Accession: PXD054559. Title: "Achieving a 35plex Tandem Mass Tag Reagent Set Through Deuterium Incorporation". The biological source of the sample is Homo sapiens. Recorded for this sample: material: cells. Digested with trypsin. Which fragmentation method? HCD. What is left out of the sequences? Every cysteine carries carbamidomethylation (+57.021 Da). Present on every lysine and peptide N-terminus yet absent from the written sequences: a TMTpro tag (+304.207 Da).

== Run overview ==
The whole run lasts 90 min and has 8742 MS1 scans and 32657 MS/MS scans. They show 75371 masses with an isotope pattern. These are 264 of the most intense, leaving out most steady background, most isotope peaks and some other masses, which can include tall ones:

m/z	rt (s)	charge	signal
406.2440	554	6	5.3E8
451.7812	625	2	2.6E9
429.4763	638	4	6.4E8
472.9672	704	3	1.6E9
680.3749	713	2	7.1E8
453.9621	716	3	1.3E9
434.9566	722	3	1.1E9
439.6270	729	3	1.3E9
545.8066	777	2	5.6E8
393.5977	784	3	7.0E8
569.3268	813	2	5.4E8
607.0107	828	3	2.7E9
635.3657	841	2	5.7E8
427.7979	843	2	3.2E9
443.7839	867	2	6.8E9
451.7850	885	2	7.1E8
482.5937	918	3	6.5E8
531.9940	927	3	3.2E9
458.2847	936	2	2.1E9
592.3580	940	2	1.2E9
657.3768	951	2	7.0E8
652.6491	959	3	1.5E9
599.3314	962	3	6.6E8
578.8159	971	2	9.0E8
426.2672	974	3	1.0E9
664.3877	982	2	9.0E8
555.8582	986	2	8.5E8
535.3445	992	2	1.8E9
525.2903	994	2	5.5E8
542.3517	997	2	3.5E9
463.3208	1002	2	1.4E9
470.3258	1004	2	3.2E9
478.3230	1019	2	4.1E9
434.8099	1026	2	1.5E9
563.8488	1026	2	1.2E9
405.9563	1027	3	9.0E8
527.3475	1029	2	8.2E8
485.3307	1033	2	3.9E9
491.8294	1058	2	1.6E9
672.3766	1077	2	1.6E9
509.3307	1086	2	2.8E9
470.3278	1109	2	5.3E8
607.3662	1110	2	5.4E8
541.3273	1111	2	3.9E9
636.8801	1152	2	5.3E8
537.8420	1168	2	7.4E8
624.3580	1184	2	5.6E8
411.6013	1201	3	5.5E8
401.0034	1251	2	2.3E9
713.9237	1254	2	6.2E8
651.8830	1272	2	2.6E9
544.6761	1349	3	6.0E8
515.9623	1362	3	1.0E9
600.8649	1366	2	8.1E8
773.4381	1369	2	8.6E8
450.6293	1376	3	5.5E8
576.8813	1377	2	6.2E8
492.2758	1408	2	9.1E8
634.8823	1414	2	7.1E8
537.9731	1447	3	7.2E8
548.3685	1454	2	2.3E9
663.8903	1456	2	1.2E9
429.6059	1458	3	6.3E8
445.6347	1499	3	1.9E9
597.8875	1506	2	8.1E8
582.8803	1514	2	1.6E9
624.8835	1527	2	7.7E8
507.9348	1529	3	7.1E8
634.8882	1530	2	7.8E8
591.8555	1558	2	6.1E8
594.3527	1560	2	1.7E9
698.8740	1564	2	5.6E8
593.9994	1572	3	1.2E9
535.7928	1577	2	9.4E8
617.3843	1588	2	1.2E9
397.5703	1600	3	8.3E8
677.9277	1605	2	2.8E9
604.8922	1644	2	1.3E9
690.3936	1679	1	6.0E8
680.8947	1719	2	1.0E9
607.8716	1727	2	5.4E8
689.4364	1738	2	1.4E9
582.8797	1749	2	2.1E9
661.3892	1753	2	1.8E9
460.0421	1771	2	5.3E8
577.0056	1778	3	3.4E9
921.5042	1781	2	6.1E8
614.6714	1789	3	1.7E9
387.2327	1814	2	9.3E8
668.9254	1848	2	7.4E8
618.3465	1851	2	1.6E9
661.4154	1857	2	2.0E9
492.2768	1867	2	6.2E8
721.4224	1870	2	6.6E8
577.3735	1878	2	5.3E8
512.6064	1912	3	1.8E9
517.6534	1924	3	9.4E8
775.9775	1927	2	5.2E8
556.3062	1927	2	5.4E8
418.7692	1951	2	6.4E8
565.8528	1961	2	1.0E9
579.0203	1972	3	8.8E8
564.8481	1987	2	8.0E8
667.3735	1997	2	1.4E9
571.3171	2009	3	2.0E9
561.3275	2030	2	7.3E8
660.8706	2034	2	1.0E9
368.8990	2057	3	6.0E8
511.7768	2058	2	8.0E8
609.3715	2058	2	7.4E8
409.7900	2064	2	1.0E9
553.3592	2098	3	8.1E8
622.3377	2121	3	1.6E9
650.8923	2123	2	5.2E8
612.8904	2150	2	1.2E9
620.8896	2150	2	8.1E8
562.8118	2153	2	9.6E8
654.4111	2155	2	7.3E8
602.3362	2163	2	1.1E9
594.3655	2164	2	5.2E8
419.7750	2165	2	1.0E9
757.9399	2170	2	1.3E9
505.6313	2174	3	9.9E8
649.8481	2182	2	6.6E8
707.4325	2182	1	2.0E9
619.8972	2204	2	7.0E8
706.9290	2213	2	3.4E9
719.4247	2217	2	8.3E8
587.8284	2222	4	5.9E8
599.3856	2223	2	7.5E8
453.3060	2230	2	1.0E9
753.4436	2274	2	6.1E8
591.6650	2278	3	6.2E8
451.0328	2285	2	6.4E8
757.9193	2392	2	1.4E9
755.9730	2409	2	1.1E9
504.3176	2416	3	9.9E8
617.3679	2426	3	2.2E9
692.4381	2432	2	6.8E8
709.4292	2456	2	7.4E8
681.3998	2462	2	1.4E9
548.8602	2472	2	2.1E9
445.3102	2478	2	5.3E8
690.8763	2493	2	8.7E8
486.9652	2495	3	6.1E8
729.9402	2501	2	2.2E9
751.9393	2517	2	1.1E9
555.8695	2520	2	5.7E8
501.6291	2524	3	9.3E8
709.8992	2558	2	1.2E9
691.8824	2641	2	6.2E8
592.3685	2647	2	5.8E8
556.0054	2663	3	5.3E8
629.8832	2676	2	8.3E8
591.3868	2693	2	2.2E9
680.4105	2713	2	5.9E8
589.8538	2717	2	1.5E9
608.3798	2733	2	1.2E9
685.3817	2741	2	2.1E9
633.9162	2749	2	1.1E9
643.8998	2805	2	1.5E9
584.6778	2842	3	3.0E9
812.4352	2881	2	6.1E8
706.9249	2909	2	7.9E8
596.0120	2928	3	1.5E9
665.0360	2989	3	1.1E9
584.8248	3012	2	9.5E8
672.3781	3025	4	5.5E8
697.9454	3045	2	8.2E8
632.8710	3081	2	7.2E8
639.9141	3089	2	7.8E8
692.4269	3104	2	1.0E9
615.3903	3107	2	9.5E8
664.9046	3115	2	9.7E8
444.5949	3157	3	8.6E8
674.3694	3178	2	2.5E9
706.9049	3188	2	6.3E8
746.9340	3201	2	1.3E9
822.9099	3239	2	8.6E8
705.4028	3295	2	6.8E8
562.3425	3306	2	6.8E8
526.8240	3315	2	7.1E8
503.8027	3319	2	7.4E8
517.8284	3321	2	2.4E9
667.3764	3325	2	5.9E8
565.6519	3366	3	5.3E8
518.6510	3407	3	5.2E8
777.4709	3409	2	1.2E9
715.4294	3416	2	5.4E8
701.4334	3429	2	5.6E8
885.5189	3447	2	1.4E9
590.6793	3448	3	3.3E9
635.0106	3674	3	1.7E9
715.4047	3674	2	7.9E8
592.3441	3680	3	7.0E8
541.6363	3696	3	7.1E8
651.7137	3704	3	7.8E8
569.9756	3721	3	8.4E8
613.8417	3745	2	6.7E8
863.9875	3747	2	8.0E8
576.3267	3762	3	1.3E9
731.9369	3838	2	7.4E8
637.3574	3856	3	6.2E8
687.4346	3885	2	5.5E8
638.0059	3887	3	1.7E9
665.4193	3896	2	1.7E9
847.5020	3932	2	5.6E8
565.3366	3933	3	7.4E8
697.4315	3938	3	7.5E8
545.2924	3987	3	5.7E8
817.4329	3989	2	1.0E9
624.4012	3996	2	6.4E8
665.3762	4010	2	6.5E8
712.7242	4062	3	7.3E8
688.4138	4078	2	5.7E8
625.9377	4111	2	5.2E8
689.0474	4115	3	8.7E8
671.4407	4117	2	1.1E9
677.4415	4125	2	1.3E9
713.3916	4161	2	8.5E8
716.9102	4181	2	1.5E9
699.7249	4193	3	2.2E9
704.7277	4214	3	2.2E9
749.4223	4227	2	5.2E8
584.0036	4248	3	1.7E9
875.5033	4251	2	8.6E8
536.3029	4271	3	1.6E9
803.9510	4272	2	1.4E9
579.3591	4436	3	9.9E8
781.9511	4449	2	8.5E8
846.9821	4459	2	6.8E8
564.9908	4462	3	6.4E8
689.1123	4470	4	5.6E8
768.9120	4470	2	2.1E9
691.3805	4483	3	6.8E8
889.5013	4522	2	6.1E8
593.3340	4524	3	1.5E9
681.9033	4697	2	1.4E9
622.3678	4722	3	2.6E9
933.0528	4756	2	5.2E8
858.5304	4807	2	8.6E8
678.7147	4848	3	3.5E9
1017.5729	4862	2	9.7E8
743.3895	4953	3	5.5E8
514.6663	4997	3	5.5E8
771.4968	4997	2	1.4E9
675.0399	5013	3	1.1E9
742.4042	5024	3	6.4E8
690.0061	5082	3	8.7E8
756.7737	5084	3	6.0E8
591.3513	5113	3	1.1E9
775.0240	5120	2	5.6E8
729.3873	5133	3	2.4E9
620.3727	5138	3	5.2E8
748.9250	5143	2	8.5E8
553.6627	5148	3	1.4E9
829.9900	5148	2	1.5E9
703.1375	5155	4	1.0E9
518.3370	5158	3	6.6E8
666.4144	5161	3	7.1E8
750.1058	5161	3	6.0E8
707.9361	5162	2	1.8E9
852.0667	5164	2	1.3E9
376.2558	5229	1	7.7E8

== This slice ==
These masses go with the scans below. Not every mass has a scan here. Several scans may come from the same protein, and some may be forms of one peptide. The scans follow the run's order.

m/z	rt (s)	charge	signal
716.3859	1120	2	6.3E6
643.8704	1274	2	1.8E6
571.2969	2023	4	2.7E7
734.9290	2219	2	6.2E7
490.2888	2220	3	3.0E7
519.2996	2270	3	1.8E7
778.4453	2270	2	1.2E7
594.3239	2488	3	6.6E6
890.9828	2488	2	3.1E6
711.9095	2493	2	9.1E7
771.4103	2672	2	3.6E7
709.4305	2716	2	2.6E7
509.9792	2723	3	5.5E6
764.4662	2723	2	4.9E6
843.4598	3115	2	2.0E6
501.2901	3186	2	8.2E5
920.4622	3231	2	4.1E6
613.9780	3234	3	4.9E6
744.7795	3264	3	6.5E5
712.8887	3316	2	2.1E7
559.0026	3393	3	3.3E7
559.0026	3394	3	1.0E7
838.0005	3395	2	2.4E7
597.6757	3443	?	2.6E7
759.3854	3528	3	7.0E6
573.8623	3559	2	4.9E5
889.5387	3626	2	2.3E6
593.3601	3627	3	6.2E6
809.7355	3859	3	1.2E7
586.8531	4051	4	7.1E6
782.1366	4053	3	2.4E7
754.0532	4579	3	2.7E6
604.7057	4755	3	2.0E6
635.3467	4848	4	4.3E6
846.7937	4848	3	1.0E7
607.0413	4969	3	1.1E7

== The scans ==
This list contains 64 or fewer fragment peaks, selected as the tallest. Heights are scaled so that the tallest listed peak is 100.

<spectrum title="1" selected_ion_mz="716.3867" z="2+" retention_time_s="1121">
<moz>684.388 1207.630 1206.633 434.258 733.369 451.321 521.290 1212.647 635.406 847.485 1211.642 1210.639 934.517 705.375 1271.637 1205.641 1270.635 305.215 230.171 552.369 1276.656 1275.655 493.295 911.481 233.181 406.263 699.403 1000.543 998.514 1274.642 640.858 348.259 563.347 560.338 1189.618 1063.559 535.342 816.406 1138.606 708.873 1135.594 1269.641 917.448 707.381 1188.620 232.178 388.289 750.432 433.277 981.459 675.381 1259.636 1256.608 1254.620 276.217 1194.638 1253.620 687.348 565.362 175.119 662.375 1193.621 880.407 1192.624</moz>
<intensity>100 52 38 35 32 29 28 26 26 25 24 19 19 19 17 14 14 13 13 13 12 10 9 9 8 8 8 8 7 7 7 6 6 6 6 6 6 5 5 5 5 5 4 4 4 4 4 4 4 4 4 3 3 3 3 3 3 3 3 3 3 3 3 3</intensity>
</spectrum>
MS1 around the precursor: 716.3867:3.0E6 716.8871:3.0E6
Candidate: ESPDM[Oxidation]TK (confidence 0.99)
Protein: Nucleolysin TIAR (TIAL1, Q01085)
Fragment ions: y1 = 451.321; y2 = 552.369; y3 = 699.403; y5 = 911.481; y6 = 998.514; b1 = 434.258; b2 = 521.290; b4 = 733.369; b5 = 880.407; b6 = 981.459; y2-17 = 535.342; y3-64 = 635.406; y4-64 = 750.432; y5-64 = 847.485; y6-64 = 934.517; b5-64 = 816.406; a1 = 406.263; a2 = 493.295; a4 = 705.375; precursor-64^2 = 684.388; precursor-18^2 = 707.381; cleaved tag = 305.215

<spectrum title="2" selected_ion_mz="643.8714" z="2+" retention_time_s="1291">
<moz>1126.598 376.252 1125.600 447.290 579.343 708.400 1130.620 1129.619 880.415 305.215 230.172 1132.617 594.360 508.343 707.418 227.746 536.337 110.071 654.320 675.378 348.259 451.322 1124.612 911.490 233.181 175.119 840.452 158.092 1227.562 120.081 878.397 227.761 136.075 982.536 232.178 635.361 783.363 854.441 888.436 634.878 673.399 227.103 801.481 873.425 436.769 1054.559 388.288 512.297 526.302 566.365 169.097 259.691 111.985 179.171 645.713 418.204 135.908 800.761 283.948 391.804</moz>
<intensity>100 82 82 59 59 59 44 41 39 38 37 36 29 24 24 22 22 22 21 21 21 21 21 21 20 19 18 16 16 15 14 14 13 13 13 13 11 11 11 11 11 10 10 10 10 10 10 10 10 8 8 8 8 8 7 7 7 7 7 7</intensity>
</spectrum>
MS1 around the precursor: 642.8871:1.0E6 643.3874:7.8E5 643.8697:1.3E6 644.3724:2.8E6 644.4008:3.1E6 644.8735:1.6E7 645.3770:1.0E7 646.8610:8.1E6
Candidate: no peptide assigned

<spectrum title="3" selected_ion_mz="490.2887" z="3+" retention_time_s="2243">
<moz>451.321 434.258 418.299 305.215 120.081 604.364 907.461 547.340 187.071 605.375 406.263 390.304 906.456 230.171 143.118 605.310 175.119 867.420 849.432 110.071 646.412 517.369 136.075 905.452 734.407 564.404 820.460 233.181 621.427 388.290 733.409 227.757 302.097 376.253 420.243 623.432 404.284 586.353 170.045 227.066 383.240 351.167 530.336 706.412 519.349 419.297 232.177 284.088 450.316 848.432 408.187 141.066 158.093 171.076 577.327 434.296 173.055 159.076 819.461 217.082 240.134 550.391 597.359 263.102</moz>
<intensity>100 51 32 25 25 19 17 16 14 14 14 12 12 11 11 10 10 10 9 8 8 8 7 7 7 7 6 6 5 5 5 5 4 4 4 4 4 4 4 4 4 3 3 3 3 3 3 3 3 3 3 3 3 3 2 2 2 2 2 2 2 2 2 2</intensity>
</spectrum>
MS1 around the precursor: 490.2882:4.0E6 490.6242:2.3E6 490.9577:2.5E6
Candidate: ELGEDGLK (confidence 0.99)
Protein: Aldehyde dehydrogenase X, mitochondrial (ALDH1B1, P30837)
Fragment ions: y1 = 451.321; y2 = 564.404; y3 = 621.427; b1 = 434.258; b2 = 547.340; b3 = 604.364; b4 = 733.409; b5 = 848.432; b6 = 905.452; y1-17 = 434.296; b3-18 = 586.353; a1 = 406.263; a2 = 519.349; int GED-18 = 284.088; int GED = 302.097; cleaved tag = 305.215

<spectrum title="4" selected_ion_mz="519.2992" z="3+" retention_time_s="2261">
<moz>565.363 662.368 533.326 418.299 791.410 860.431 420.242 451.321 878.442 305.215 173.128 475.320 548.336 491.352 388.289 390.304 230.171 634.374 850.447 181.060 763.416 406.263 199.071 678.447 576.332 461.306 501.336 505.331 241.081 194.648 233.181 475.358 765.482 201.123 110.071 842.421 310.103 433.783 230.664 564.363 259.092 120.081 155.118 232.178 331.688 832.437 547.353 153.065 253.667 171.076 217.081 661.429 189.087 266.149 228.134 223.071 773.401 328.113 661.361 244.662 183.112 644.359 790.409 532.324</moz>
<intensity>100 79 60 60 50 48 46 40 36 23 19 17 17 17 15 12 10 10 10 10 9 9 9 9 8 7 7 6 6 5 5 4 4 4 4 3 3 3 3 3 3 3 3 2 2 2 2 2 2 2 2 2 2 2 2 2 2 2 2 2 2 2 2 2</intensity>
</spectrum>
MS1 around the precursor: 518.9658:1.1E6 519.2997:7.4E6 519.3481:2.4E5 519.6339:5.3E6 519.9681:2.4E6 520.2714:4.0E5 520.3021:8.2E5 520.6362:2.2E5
Candidate: DLEESINK (confidence 0.99)
Protein: CLIP-associating protein 1 (CLASP1, Q7Z460)
Fragment ions: y1 = 451.321; y2 = 565.363; y3 = 678.447; y4 = 765.482; b1 = 420.242; b2 = 533.326; b3 = 662.368; b4 = 791.410; b5 = 878.442; y2-18 = 547.353; y2-17 = 548.336; b3-18 = 644.359; b4-18 = 773.401; b5-18 = 860.431; a2 = 505.331; a3 = 634.374; a4 = 763.416; a5 = 850.447; int SI-28 = 173.128; int SI-18 = 183.112; int ES-28 = 189.087; int ES-18 = 199.071; int SI = 201.123; int ES = 217.081; int IN = 228.134; int EE-18 = 241.081; int EE = 259.092; cleaved tag = 305.215

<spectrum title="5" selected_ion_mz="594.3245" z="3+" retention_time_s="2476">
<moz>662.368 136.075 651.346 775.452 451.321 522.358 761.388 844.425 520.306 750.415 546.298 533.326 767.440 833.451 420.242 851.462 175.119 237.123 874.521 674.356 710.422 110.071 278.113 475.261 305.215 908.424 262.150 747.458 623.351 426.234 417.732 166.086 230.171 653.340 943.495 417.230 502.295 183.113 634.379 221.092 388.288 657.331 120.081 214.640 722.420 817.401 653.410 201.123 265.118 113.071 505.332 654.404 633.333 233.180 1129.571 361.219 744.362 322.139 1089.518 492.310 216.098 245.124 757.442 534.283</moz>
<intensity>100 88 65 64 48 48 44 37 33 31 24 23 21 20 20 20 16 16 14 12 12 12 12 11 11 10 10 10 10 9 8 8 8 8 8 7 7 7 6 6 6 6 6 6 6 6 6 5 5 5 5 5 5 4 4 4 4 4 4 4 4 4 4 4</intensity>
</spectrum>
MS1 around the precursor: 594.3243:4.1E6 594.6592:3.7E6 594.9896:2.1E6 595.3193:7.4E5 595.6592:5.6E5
Candidate: GGTMVTYGGMAK (confidence 0.99)
Protein: Enoyl-[acyl-carrier-protein] reductase, mitochondrial (MECR, Q9BV79)
Fragment ions: y1 = 451.321; y2 = 522.358; y4 = 710.422; y5 = 767.440; b3 = 520.306; b4 = 651.346; b5 = 750.415; b6 = 851.462; y2-17 = 505.332; b3-18 = 502.295; b4-18 = 633.333; b6-18 = 833.451; a3 = 492.310; a4 = 623.351; a5 = 722.420; int YGG = 278.113; int TYG = 322.139; Imm-Y = 136.075; cleaved tag = 305.215

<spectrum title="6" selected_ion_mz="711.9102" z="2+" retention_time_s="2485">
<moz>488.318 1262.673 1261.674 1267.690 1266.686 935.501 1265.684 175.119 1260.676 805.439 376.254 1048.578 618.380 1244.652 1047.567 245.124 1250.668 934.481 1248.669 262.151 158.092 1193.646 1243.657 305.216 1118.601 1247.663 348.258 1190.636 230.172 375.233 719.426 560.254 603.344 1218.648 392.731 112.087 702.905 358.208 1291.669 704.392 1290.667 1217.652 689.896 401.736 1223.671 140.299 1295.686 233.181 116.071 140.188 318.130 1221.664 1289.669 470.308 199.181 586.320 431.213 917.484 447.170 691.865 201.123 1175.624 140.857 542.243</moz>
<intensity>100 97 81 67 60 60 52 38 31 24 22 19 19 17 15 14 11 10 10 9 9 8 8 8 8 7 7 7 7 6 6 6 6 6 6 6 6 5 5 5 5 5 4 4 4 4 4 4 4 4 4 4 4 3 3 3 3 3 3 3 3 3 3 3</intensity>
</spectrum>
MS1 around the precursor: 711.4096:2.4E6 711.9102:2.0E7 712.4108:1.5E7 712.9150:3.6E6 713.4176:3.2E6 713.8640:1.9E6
Candidate: AIETTDIISR (confidence 0.99)
Protein: Serine/threonine-protein phosphatase PGAM5, mitochondrial (PGAM5, Q96HS1)
Fragment ions: y1 = 175.119; y2 = 262.151; y3 = 375.233; y4 = 488.318; y5 = 603.344; y6 = 704.392; y7 = 805.439; y8 = 934.481; y9 = 1047.567; b1 = 376.254; b3 = 618.380; b4 = 719.426; b6 = 935.501; b7 = 1048.578; y1-17 = 158.092; y2-17 = 245.124; y3-17 = 358.208; y4-18 = 470.308; y5-17 = 586.320; b6-18 = 917.484; a1 = 348.258; precursor-18^2 = 702.905; int IS = 201.123; int TTD = 318.130; int TTDI = 431.213; int ETTD = 447.170; Imm-R-17 = 112.087; cleaved tag = 305.216

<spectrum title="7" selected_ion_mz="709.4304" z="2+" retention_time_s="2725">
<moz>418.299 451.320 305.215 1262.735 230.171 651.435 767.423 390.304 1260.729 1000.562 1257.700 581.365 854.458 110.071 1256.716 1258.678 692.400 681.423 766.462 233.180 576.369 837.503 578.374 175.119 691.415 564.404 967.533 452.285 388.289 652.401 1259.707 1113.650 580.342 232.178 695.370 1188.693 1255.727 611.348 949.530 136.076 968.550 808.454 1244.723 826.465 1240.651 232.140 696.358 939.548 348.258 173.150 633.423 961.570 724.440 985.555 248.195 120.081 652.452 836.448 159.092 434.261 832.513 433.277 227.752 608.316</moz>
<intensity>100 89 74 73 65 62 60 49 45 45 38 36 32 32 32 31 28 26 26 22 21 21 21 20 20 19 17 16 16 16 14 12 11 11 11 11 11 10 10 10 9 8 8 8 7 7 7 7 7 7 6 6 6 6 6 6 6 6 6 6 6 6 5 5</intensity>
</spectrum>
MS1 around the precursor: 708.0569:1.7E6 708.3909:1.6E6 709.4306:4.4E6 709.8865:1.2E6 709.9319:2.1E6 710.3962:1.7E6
Candidate: IYADSLK (confidence 0.99)
Protein: Afadin (AFDN, P55196)
Fragment ions: y1 = 451.320; y2 = 564.404; y3 = 651.435; y4 = 766.462; y5 = 837.503; y6 = 1000.562; b1 = 418.299; b2 = 581.365; b3 = 652.401; b4 = 767.423; b5 = 854.458; b6 = 967.533; y3-18 = 633.423; b5-18 = 836.448; b6-18 = 949.530; a1 = 390.304; a5 = 826.465; a6 = 939.548; Imm-Y = 136.076; cleaved tag = 305.215

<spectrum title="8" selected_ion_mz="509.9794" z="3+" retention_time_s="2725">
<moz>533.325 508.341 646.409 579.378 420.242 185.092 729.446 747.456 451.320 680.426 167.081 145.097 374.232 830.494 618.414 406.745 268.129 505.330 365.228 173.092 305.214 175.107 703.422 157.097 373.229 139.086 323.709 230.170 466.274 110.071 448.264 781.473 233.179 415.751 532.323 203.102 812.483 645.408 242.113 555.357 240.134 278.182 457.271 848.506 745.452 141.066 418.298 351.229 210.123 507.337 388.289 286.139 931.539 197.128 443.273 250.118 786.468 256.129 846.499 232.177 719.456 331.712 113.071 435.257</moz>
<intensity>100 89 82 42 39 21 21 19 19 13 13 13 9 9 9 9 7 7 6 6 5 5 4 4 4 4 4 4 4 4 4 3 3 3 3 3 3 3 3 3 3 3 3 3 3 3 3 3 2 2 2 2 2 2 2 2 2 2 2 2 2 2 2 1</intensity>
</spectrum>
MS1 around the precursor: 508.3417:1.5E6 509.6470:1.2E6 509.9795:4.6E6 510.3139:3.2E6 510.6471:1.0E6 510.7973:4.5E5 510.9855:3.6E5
Candidate: DLLTTTAGK (confidence 0.99)
Protein: Probable JmjC domain-containing histone demethylation protein 2C (JMJD1C, Q15652)
Fragment ions: y1 = 451.320; y2 = 508.341; y3 = 579.378; y4 = 680.426; y5 = 781.473; b1 = 420.242; b2 = 533.325; b3 = 646.409; b4 = 747.456; b5 = 848.506; y4-18^2 = 331.712; b4-18 = 729.446; b5-18 = 830.494; b6-18 = 931.539; a2 = 505.330; a3 = 618.414; int TA-28 = 145.097; int TA = 173.092; int TT-28 = 175.107; int TT-18 = 185.092; int TT = 203.102; cleaved tag = 305.214

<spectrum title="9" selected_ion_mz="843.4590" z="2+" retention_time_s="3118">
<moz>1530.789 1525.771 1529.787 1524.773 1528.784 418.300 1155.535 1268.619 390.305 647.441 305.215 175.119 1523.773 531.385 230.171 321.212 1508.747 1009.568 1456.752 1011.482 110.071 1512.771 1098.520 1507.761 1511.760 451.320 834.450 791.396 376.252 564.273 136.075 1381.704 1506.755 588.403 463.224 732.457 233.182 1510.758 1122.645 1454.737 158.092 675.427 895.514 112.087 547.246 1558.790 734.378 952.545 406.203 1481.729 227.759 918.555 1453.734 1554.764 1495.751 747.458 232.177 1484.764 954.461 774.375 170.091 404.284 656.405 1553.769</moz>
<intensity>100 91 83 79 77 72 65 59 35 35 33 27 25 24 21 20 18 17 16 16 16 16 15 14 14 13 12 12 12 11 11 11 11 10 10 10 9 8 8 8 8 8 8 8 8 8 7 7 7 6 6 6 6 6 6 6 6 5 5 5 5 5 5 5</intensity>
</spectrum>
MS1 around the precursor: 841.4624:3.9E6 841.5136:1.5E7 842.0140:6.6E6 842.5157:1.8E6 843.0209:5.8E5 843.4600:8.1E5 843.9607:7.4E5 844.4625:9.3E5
Candidate: LLGSGYGGLTGGSSR (confidence 0.99)
Protein: CLIP-associating protein 1 (CLASP1, Q7Z460)
Fragment ions: y1 = 175.119; y4 = 406.203; y5 = 463.224; y6 = 564.273; y8 = 734.378; y9 = 791.396; y10 = 954.461; y11 = 1011.482; y12 = 1098.520; y13 = 1155.535; y14 = 1268.619; b1 = 418.300; b2 = 531.385; b3 = 588.403; b4 = 675.427; b5 = 732.457; b6 = 895.514; b7 = 952.545; b8 = 1009.568; b9 = 1122.645; y1-17 = 158.092; y6-17 = 547.246; y9-17 = 774.375; a1 = 390.305; a4 = 647.441; precursor-18^2 = 834.450; Imm-R-17 = 112.087; Imm-Y = 136.075; cleaved tag = 305.215

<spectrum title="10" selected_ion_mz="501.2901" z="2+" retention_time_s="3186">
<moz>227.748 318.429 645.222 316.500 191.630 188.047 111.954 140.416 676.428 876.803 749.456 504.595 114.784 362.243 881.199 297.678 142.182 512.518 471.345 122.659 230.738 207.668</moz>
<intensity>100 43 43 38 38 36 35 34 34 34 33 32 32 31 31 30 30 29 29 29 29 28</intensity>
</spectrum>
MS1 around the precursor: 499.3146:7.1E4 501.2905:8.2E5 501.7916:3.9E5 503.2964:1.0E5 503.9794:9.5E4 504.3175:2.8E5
Candidate: unidentified

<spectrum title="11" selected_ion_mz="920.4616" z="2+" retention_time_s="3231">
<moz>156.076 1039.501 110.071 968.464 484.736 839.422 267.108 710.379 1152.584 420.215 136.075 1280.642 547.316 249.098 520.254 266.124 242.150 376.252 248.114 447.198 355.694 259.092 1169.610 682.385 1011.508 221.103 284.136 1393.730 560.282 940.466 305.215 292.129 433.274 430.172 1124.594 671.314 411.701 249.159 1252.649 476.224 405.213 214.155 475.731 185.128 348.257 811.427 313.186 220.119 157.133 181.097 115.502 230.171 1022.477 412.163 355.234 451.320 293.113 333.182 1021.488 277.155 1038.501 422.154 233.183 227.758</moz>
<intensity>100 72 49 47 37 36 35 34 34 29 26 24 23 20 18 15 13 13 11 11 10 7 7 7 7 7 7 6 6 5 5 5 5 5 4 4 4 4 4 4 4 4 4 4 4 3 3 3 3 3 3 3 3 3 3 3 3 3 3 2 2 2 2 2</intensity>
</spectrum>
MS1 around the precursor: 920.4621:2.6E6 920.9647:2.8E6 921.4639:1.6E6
Candidate: AGNYEEALQLYQH (confidence 0.99)
Protein: Vacuolar protein sorting-associated protein 4B (VPS4B, O75351)
Fragment ions: y1 = 156.076; y2 = 284.136; y3 = 447.198; y4 = 560.282; b1 = 376.252; b2 = 433.274; b3 = 547.316; b4 = 710.379; b5 = 839.422; b6 = 968.464; b7 = 1039.501; b8 = 1152.584; b9 = 1280.642; b10 = 1393.730; y2-18 = 266.124; y2-17 = 267.108; y3-17 = 430.172; y5-17 = 671.314; b7-18 = 1021.488; b7-17 = 1022.477; a1 = 348.257; a4 = 682.385; a5 = 811.427; a6 = 940.466; a7 = 1011.508; a8 = 1124.594; a9 = 1252.649; int AL-28 = 157.133; int AL = 185.128; int LQ-28 = 214.155; int LQ = 242.150; int LY-28 = 249.159; int EE = 259.092; int LY = 277.155; int YQ = 292.129; int YE = 293.113; int ALQ = 313.186; int LQL = 355.234; int QLY = 405.213; int YEE = 422.154; Imm-H = 110.071; Imm-Y = 136.075; cleaved tag = 305.215

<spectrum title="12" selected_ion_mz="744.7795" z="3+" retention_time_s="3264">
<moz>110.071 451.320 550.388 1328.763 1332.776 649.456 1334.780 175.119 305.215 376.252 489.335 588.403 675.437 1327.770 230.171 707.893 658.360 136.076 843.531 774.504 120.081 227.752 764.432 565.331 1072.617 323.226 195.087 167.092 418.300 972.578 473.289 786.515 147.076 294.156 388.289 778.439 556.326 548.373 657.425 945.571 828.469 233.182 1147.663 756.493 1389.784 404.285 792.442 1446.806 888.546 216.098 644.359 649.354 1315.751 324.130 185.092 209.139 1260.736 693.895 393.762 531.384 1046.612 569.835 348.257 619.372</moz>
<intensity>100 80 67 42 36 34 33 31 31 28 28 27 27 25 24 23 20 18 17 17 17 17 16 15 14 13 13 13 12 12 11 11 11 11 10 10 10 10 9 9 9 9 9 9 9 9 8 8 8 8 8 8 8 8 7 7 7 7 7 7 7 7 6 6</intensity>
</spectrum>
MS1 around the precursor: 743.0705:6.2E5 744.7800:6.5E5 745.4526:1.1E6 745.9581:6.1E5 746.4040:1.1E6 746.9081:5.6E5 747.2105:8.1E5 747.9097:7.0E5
Candidate: AIVSVNGTTIEGHVVK (confidence 0.99)
Protein: Nucleolysin TIAR (TIAL1, Q01085) (or a close relative)
Fragment ions: y1 = 451.320; y2 = 550.388; y3 = 649.456; y4 = 786.515; y4^2 = 393.762; y5 = 843.531; y6 = 972.578; b1 = 376.252; b2 = 489.335; b3 = 588.403; b4 = 675.437; b5 = 774.504; b6 = 888.546; b7 = 945.571; b8 = 1046.612; b9 = 1147.663; b10 = 1260.736; b11 = 1389.784; b12 = 1446.806; b13^2 = 792.442; b4-18 = 657.425; b5-18 = 756.493; a1 = 348.257; int GH-28 = 167.092; int GH = 195.087; int GHV = 294.156; int EGH = 324.130; Imm-H = 110.071; cleaved tag = 305.215

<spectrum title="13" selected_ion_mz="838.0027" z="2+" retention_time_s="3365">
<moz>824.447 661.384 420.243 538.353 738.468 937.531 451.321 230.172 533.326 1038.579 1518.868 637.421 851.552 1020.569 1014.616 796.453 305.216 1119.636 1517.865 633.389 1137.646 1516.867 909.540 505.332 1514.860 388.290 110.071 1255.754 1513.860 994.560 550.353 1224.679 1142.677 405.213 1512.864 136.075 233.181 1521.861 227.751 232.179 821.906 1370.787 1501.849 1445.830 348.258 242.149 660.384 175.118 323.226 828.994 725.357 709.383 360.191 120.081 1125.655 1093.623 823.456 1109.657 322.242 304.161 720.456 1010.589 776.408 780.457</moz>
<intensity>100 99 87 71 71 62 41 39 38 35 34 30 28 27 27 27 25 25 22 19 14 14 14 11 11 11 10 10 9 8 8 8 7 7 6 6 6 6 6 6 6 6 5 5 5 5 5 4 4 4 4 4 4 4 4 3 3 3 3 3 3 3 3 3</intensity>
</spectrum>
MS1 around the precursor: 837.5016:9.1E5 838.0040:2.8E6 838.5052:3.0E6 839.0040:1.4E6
Candidate: DLQYITVSK (confidence 0.99)
Protein: Afadin (AFDN, P55196)
Fragment ions: y1 = 451.321; y2 = 538.353; y3 = 637.421; y4 = 738.468; y5 = 851.552; y6 = 1014.616; y7 = 1142.677; y8 = 1255.754; b1 = 420.243; b2 = 533.326; b3 = 661.384; b4 = 824.447; b5 = 937.531; b6 = 1038.579; b7 = 1137.646; b8 = 1224.679; y4-18 = 720.456; y7-17 = 1125.655; b6-18 = 1020.569; b7-18 = 1119.636; a2 = 505.332; a3 = 633.389; a4 = 796.453; a5 = 909.540; a6 = 1010.589; a7 = 1109.657; precursor-18^2 = 828.994; int LQ = 242.149; int LQY = 405.213; Imm-Y = 136.075; cleaved tag = 305.216

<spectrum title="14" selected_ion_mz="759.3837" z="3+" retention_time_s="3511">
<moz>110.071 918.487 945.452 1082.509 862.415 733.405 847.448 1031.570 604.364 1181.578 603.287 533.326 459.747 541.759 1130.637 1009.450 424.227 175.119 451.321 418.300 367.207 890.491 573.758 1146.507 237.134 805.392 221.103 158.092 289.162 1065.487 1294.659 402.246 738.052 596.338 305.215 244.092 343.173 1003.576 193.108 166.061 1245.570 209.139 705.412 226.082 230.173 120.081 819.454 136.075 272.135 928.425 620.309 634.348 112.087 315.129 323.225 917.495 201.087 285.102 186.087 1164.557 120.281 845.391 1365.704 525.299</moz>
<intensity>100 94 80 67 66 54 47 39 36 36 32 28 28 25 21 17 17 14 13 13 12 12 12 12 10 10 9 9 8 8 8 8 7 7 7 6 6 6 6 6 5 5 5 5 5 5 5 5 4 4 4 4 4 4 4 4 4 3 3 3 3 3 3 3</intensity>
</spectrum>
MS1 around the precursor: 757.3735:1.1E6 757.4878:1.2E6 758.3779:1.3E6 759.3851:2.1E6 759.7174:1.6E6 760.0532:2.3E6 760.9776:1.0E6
Candidate: LDAENAIVHM[Oxidation]GGQW[Dioxidation]LGGR (confidence 0.90)
Protein: Nucleolysin TIAR (TIAL1, Q01085)
Fragment ions: y1 = 175.119; y3 = 289.162; y4 = 402.246; y5 = 620.309; y7 = 805.392; y8 = 862.415; y9 = 1009.450; y10 = 1146.507; y10^2 = 573.758; y11 = 1245.570; b1 = 418.300; b2 = 533.326; b3 = 604.364; b4 = 733.405; b5 = 847.448; b6 = 918.487; b7 = 1031.570; b8 = 1130.637; b9^2 = 634.348; y1-17 = 158.092; y3-17 = 272.135; y5-17 = 603.287; y8-17 = 845.391; y9-64 = 945.452; y10-64 = 1082.509; y10-64^2 = 541.759; y11-64 = 1181.578; y12-64 = 1294.659; y13-64 = 1365.704; a4 = 705.412; a5 = 819.454; a6 = 890.491; a7 = 1003.576; precursor-64^3 = 738.052; int NA = 186.087; int AE = 201.087; int VH-28 = 209.139; int EN-18 = 226.082; int VH = 237.134; int EN = 244.092; int HM[Oxidation] = 285.102; int AEN = 315.129; Imm-H = 110.071; Imm-R-17 = 112.087; cleaved tag = 305.215

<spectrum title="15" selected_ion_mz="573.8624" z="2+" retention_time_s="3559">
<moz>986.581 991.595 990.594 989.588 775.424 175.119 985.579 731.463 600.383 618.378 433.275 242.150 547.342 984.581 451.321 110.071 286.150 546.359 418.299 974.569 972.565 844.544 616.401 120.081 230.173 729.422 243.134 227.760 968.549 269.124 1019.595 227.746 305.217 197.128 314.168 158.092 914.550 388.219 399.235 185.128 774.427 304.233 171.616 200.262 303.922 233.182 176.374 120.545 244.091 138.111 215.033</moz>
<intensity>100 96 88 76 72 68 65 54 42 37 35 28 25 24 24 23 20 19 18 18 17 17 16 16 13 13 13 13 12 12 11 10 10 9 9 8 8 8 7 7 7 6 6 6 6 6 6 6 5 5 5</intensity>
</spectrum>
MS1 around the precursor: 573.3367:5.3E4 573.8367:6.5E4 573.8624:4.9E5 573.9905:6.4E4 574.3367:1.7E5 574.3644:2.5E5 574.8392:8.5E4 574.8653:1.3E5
Candidate: LEALLQR (confidence 0.98)
Protein: Pre-mRNA-processing factor 6 (PRPF6, O94906) (or a close relative)
Fragment ions: y1 = 175.119; y5 = 600.383; y6 = 729.422; b1 = 418.299; b2 = 547.342; b3 = 618.378; b4 = 731.463; b5 = 844.544; y1-17 = 158.092; y2-17 = 286.150; y3-17 = 399.235; cleaved tag = 305.217

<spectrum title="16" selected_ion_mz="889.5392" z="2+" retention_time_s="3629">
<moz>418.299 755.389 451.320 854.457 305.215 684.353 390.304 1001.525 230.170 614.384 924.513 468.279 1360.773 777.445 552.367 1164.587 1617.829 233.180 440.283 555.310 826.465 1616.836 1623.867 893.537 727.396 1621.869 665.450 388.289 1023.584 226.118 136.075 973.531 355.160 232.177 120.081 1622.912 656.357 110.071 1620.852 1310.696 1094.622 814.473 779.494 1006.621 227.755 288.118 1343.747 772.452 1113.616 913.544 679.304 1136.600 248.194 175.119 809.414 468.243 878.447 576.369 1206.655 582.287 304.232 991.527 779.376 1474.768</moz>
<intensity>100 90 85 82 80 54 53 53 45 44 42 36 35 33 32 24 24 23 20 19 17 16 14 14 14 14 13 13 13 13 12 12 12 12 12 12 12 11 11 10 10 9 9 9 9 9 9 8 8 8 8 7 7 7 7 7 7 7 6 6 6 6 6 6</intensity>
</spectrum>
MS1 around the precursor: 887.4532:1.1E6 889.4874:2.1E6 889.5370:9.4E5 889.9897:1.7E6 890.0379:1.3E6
Candidate: IPQELNNITK (confidence 0.99)
Protein: RNA-binding protein 27 (RBM27, Q9P2N5)
Fragment ions: y1 = 451.320; y2 = 552.367; y3 = 665.450; y4 = 779.494; y5 = 893.537; y6 = 1006.621; y9 = 1360.773; b1 = 418.299; b4 = 772.452; b7 = 1113.616; y9-17 = 1343.747; a1 = 390.304; int PQE = 355.160; int PQEL = 468.243; int PQELN = 582.287; cleaved tag = 305.215

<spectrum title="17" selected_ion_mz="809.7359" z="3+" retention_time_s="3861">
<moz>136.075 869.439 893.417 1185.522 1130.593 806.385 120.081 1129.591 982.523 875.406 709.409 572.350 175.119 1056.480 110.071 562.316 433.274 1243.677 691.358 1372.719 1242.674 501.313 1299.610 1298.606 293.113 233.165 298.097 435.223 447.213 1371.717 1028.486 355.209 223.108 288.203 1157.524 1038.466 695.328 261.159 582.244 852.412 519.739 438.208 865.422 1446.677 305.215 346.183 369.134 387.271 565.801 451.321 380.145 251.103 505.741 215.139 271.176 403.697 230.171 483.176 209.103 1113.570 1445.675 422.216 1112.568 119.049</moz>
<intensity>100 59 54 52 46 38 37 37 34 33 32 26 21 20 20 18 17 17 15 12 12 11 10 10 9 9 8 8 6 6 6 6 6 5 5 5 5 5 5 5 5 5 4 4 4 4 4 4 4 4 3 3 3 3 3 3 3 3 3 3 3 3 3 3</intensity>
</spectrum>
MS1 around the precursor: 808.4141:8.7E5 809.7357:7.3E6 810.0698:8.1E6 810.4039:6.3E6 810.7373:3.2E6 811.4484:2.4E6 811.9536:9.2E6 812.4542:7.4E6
Candidate: QEEDSYEIFICHANVIR (confidence 0.99)
Protein: Serine/threonine-protein phosphatase PGAM5, mitochondrial (PGAM5, Q96HS1)
Fragment ions: y1 = 175.119; y2 = 288.203; y3 = 387.271; y4 = 501.313; y5 = 572.350; y6 = 709.409; y6^2 = 355.209; y7 = 869.439; y7^2 = 435.223; y8 = 982.523; y9 = 1129.591; y10 = 1242.674; y11 = 1371.717; b1 = 433.274; b2 = 562.316; b3 = 691.358; b4 = 806.385; b5 = 893.417; b6 = 1056.480; b7 = 1185.522; b8 = 1298.606; b9 = 1445.675; y2-17 = 271.176; y7-17 = 852.412; y9-17 = 1112.568; b5-18 = 875.406; b6-18 = 1038.466; a5 = 865.422; a6 = 1028.486; a7 = 1157.524; int HA = 209.103; int SY-28 = 223.108; int IF-28 = 233.165; int SY = 251.103; int IF = 261.159; int YE = 293.113; int CH = 298.097; int CHA = 369.134; int SYE = 380.145; int HANV = 422.216; int CHAN = 483.176; Imm-H = 110.071; Imm-F = 120.081; Imm-Y = 136.075; cleaved tag = 305.215; y9-17+i = 1113.570; y9+i = 1130.593; y10+i = 1243.677; b8+i = 1299.610; b9+i = 1446.677

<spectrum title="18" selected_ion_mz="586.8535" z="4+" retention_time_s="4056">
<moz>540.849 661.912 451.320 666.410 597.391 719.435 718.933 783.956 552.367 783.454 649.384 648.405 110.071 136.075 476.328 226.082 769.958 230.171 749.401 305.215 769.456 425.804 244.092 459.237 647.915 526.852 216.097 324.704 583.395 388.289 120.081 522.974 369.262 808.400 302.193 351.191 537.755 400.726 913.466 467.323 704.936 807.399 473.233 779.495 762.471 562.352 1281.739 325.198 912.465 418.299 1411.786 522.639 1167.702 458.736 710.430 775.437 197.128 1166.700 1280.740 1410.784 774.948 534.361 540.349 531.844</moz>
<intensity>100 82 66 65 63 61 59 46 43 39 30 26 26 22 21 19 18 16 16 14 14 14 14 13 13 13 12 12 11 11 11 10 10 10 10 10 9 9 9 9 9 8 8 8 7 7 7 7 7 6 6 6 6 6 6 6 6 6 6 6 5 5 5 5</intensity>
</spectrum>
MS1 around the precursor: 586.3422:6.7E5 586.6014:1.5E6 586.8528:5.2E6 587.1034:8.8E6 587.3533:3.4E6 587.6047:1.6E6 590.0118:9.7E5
Candidate: KLTELENELNTK (confidence 0.99)
Protein: Afadin (AFDN, P55196)
Fragment ions: y1 = 451.320; y2 = 552.367; y3 = 666.410; y4 = 779.495; b1^2 = 369.262; b2^2 = 425.804; b3^2 = 476.328; b4^2 = 540.849; b5^2 = 597.391; b6^2 = 661.912; b7^2 = 718.933; b8^2 = 783.454; y2-18 = 534.361; y3-18 = 648.405; y3-17 = 649.384; y3-18^2 = 324.704; y3-17^2 = 325.198; y4-17 = 762.471; b3-18^2 = 467.323; b4-18^2 = 531.844; b8-17^2 = 774.948; int NT = 216.097; int EN-18 = 226.082; int EN = 244.092; cleaved tag = 305.215; b7^2+i = 719.435; b8^2+i = 783.956

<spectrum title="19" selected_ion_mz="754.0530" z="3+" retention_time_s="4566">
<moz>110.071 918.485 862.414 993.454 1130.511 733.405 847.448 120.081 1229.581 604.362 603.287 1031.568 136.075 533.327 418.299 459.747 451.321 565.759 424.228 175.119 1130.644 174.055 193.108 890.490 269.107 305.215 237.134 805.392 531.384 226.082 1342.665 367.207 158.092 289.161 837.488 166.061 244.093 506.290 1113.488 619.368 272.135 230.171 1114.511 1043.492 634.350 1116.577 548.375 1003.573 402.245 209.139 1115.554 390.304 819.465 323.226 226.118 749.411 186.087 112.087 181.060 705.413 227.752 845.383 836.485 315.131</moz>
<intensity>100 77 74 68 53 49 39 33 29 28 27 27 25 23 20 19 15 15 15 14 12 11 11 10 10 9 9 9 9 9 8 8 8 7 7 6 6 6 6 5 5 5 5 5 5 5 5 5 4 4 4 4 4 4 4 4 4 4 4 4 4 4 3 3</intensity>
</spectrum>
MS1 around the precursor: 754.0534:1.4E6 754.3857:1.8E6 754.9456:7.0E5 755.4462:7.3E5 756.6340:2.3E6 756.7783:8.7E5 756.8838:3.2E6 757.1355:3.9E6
Relative to scan 14, the neutral mass is about 15.99 Da lighter. The peaks in common include that scan's b7, b8, b9^2, y1, y3, y4, y7 and y8. Shifted by that mass, divided by the ion's charge: that scan's y9 to 993.454, y10 to 1130.511, y10^2 to 565.759, y11 to 1229.581.
Candidate: LDAENAIVHMGGQW[Dioxidation]LGGR (confidence 0.90)
Protein: Nucleolysin TIAR (TIAL1, Q01085)
Fragment ions: y1 = 175.119; y3 = 289.161; y4 = 402.245; y7 = 805.392; y8 = 862.414; y9 = 993.454; y10 = 1130.511; y10^2 = 565.759; y11 = 1229.581; y12 = 1342.665; b1 = 418.299; b2 = 533.327; b3 = 604.362; b4 = 733.405; b5 = 847.448; b6 = 918.485; b7 = 1031.568; b8 = 1130.644; b9^2 = 634.350; y1-17 = 158.092; y3-17 = 272.135; y5-17 = 603.287; y8-17 = 845.383; y10-17 = 1113.488; a1 = 390.304; a4 = 705.413; a6 = 890.490; a7 = 1003.573; int NA = 186.087; int VH-28 = 209.139; int EN-18 = 226.082; int VH = 237.134; int EN = 244.093; int HM = 269.107; int AEN = 315.131; Imm-H = 110.071; Imm-R-17 = 112.087; cleaved tag = 305.215

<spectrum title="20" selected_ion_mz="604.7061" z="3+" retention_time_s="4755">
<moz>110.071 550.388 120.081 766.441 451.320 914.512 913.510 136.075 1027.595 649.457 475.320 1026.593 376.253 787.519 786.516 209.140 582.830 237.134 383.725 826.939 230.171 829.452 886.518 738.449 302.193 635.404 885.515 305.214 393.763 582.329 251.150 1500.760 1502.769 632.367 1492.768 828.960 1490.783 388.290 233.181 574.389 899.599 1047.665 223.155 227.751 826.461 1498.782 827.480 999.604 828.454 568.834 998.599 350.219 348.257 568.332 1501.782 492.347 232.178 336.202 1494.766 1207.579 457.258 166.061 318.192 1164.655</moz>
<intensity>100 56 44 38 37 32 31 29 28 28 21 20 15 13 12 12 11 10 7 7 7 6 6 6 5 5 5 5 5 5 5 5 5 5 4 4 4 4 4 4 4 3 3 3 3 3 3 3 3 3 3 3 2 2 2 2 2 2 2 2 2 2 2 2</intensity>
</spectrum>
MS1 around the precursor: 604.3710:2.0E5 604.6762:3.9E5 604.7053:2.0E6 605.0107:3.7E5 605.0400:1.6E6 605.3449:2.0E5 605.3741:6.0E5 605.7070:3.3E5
Candidate: AVQYFLHVVK (confidence 0.99)
Protein: Vacuolar protein sorting-associated protein 4B (VPS4B, O75351)
Fragment ions: y1 = 451.320; y2 = 550.388; y3 = 649.457; y4 = 786.516; y4^2 = 393.763; y5 = 899.599; b1 = 376.253; b2 = 475.320; b4 = 766.441; b5 = 913.510; b6 = 1026.593; b7^2 = 582.329; a1 = 348.257; a4 = 738.449; a5 = 885.515; a6 = 998.599; int HV-28 = 209.140; int LH-28 = 223.155; int HV = 237.134; int LH = 251.150; int HVV = 336.202; int LHV = 350.219; Imm-H = 110.071; Imm-F = 120.081; Imm-Y = 136.075; cleaved tag = 305.214; b5+i = 914.512; a6+i = 999.604

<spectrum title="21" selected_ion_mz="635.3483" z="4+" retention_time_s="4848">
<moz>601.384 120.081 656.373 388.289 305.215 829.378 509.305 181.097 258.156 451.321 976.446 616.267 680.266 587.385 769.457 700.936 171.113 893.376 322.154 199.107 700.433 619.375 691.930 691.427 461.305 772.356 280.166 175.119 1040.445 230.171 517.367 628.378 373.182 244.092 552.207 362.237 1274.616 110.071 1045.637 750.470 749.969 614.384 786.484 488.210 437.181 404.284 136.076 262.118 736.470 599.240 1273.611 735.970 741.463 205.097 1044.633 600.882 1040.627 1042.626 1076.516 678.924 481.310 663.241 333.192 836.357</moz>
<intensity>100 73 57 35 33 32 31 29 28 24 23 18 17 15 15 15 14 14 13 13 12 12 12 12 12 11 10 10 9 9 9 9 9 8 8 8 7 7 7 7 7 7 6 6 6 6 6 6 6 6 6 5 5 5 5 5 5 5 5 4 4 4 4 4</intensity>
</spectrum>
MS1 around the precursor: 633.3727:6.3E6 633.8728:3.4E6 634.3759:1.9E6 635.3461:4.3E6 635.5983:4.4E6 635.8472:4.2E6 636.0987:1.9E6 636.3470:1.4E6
Candidate: GFFIKPTVFGGVQDDM[Oxidation]R (confidence 0.99)
Protein: Aldehyde dehydrogenase X, mitochondrial (ALDH1B1, P30837)
Fragment ions: y1 = 175.119; y2 = 322.154; y3 = 437.181; y4 = 552.207; y5 = 680.266; y7 = 836.357; y8 = 893.376; y9 = 1040.445; b1 = 362.237; b2 = 509.305; b3 = 656.373; b4 = 769.457; b5^2 = 601.384; b7^2 = 700.433; b8^2 = 749.969; y2-64 = 258.156; y3-64 = 373.182; y4-64 = 488.210; y5-64 = 616.267; y5-17 = 663.241; y7-64 = 772.356; y8-64 = 829.378; y9-64 = 976.446; y12-64 = 1273.611; b7-18^2 = 691.427; a2 = 481.310; a3 = 628.378; a4 = 741.463; int PT-28 = 171.113; int PT-18 = 181.097; int PT = 199.107; int FG = 205.097; int QD = 244.092; int FGG = 262.118; Imm-F = 120.081; cleaved tag = 305.215; b7-18^2+i = 691.930; b7^2+i = 700.936; b8^2+i = 750.470; y12-64+i = 1274.616

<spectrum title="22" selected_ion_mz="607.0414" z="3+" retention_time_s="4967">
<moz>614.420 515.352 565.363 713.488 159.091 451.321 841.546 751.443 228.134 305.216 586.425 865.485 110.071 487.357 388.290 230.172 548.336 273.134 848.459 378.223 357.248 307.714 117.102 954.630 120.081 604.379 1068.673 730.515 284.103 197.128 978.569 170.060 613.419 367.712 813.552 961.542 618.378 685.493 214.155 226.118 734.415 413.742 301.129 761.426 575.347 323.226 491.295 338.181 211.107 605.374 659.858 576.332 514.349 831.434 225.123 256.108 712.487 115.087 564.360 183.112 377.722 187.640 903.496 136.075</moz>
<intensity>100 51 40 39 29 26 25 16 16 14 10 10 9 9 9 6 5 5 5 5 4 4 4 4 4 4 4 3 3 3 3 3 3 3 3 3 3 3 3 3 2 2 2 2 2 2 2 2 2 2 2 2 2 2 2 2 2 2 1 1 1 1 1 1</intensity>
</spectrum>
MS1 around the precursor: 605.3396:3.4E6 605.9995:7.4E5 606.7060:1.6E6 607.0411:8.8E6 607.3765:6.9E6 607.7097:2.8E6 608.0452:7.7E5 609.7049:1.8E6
Candidate: PLVVQLNWNK (confidence 0.99)
Protein: Afadin (AFDN, P55196)
Fragment ions: y1 = 451.321; y2 = 565.363; y3 = 751.443; y4 = 865.485; y5 = 978.569; b2 = 515.352; b3 = 614.420; b4 = 713.488; b5 = 841.546; b6 = 954.630; b7 = 1068.673; y2-17 = 548.336; y3-17 = 734.415; y3-17^2 = 367.712; y4-17 = 848.459; y5-17 = 961.542; a2 = 487.357; a3 = 586.425; a4 = 685.493; a5 = 813.552; int VQ = 228.134; int NW-28 = 273.134; int NW = 301.129; Imm-W = 159.091; cleaved tag = 305.216

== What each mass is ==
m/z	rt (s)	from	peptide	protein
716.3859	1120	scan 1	ESPDM[Oxidation]TK	TIAL1
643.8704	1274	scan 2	unassigned	-
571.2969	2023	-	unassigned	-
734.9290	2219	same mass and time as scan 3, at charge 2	ELGEDGLK	ALDH1B1
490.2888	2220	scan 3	ELGEDGLK	ALDH1B1
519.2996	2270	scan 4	DLEESINK	CLASP1
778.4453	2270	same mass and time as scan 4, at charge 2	DLEESINK	CLASP1
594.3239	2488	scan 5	GGTMVTYGGMAK	MECR
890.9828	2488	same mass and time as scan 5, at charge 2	GGTMVTYGGMAK	MECR
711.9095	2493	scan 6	AIETTDIISR	PGAM5
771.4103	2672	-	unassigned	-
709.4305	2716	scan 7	IYADSLK	AFDN
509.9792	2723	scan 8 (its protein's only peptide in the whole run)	DLLTTTAGK	JMJD1C (rests on one peptide)
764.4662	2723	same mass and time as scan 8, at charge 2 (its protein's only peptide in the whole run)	DLLTTTAGK	JMJD1C (rests on one peptide)
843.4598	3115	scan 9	LLGSGYGGLTGGSSR	CLASP1
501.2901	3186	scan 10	unassigned	-
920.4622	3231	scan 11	AGNYEEALQLYQH	VPS4B
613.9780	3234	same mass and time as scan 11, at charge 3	AGNYEEALQLYQH	VPS4B
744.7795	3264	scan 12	AIVSVNGTTIEGHVVK	TIAL1 (or a close relative)
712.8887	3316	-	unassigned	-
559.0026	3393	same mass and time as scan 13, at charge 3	DLQYITVSK	AFDN
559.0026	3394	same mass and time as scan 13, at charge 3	DLQYITVSK	AFDN
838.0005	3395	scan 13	DLQYITVSK	AFDN
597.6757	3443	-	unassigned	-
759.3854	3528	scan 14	LDAENAIVHM[Oxidation]GGQW[Dioxidation]LGGR	TIAL1
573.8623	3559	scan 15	LEALLQR	PRPF6 (or a close relative)
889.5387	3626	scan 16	IPQELNNITK	RBM27
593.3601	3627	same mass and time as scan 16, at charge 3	IPQELNNITK	RBM27
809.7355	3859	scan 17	QEEDSYEIFICHANVIR	PGAM5
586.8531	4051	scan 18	KLTELENELNTK	AFDN
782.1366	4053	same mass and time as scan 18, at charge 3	KLTELENELNTK	AFDN
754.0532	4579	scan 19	LDAENAIVHMGGQW[Dioxidation]LGGR	TIAL1
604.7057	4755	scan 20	AVQYFLHVVK	VPS4B
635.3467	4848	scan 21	GFFIKPTVFGGVQDDM[Oxidation]R	ALDH1B1
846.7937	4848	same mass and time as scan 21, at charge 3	GFFIKPTVFGGVQDDM[Oxidation]R	ALDH1B1
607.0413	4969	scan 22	PLVVQLNWNK	AFDN

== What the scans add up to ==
- Scans 1, 12, 14 and 19: 3 peptides of Nucleolysin TIAR (TIAL1, Q01085). These scans cover residues 149-166, 256-271 and 277-283 of its 375 residues. 1 of the peptides could also come from a close relative.
- Scans 3 and 21: 2 peptides of Aldehyde dehydrogenase X, mitochondrial (ALDH1B1, P30837). These scans cover residues 395-411 and 493-500 of its 517 residues.
- Scans 4 and 9: 2 peptides of CLIP-associating protein 1 (CLASP1, Q7Z460). These scans cover residues 319-326 and 692-706 of its 1538 residues.
- Scans 6 and 17: 2 peptides of Serine/threonine-protein phosphatase PGAM5, mitochondrial (PGAM5, Q96HS1). These scans cover residues 153-162 and 219-235 of its 289 residues.
- Scans 7, 13, 18 and 22: 4 peptides of Afadin (AFDN, P55196). These scans cover residues 110-119, 252-258, 1494-1502 and 1813-1824 of its 1824 residues.
- Scans 11 and 20: 2 peptides of Vacuolar protein sorting-associated protein 4B (VPS4B, O75351). These scans cover residues 24-46 of its 444 residues.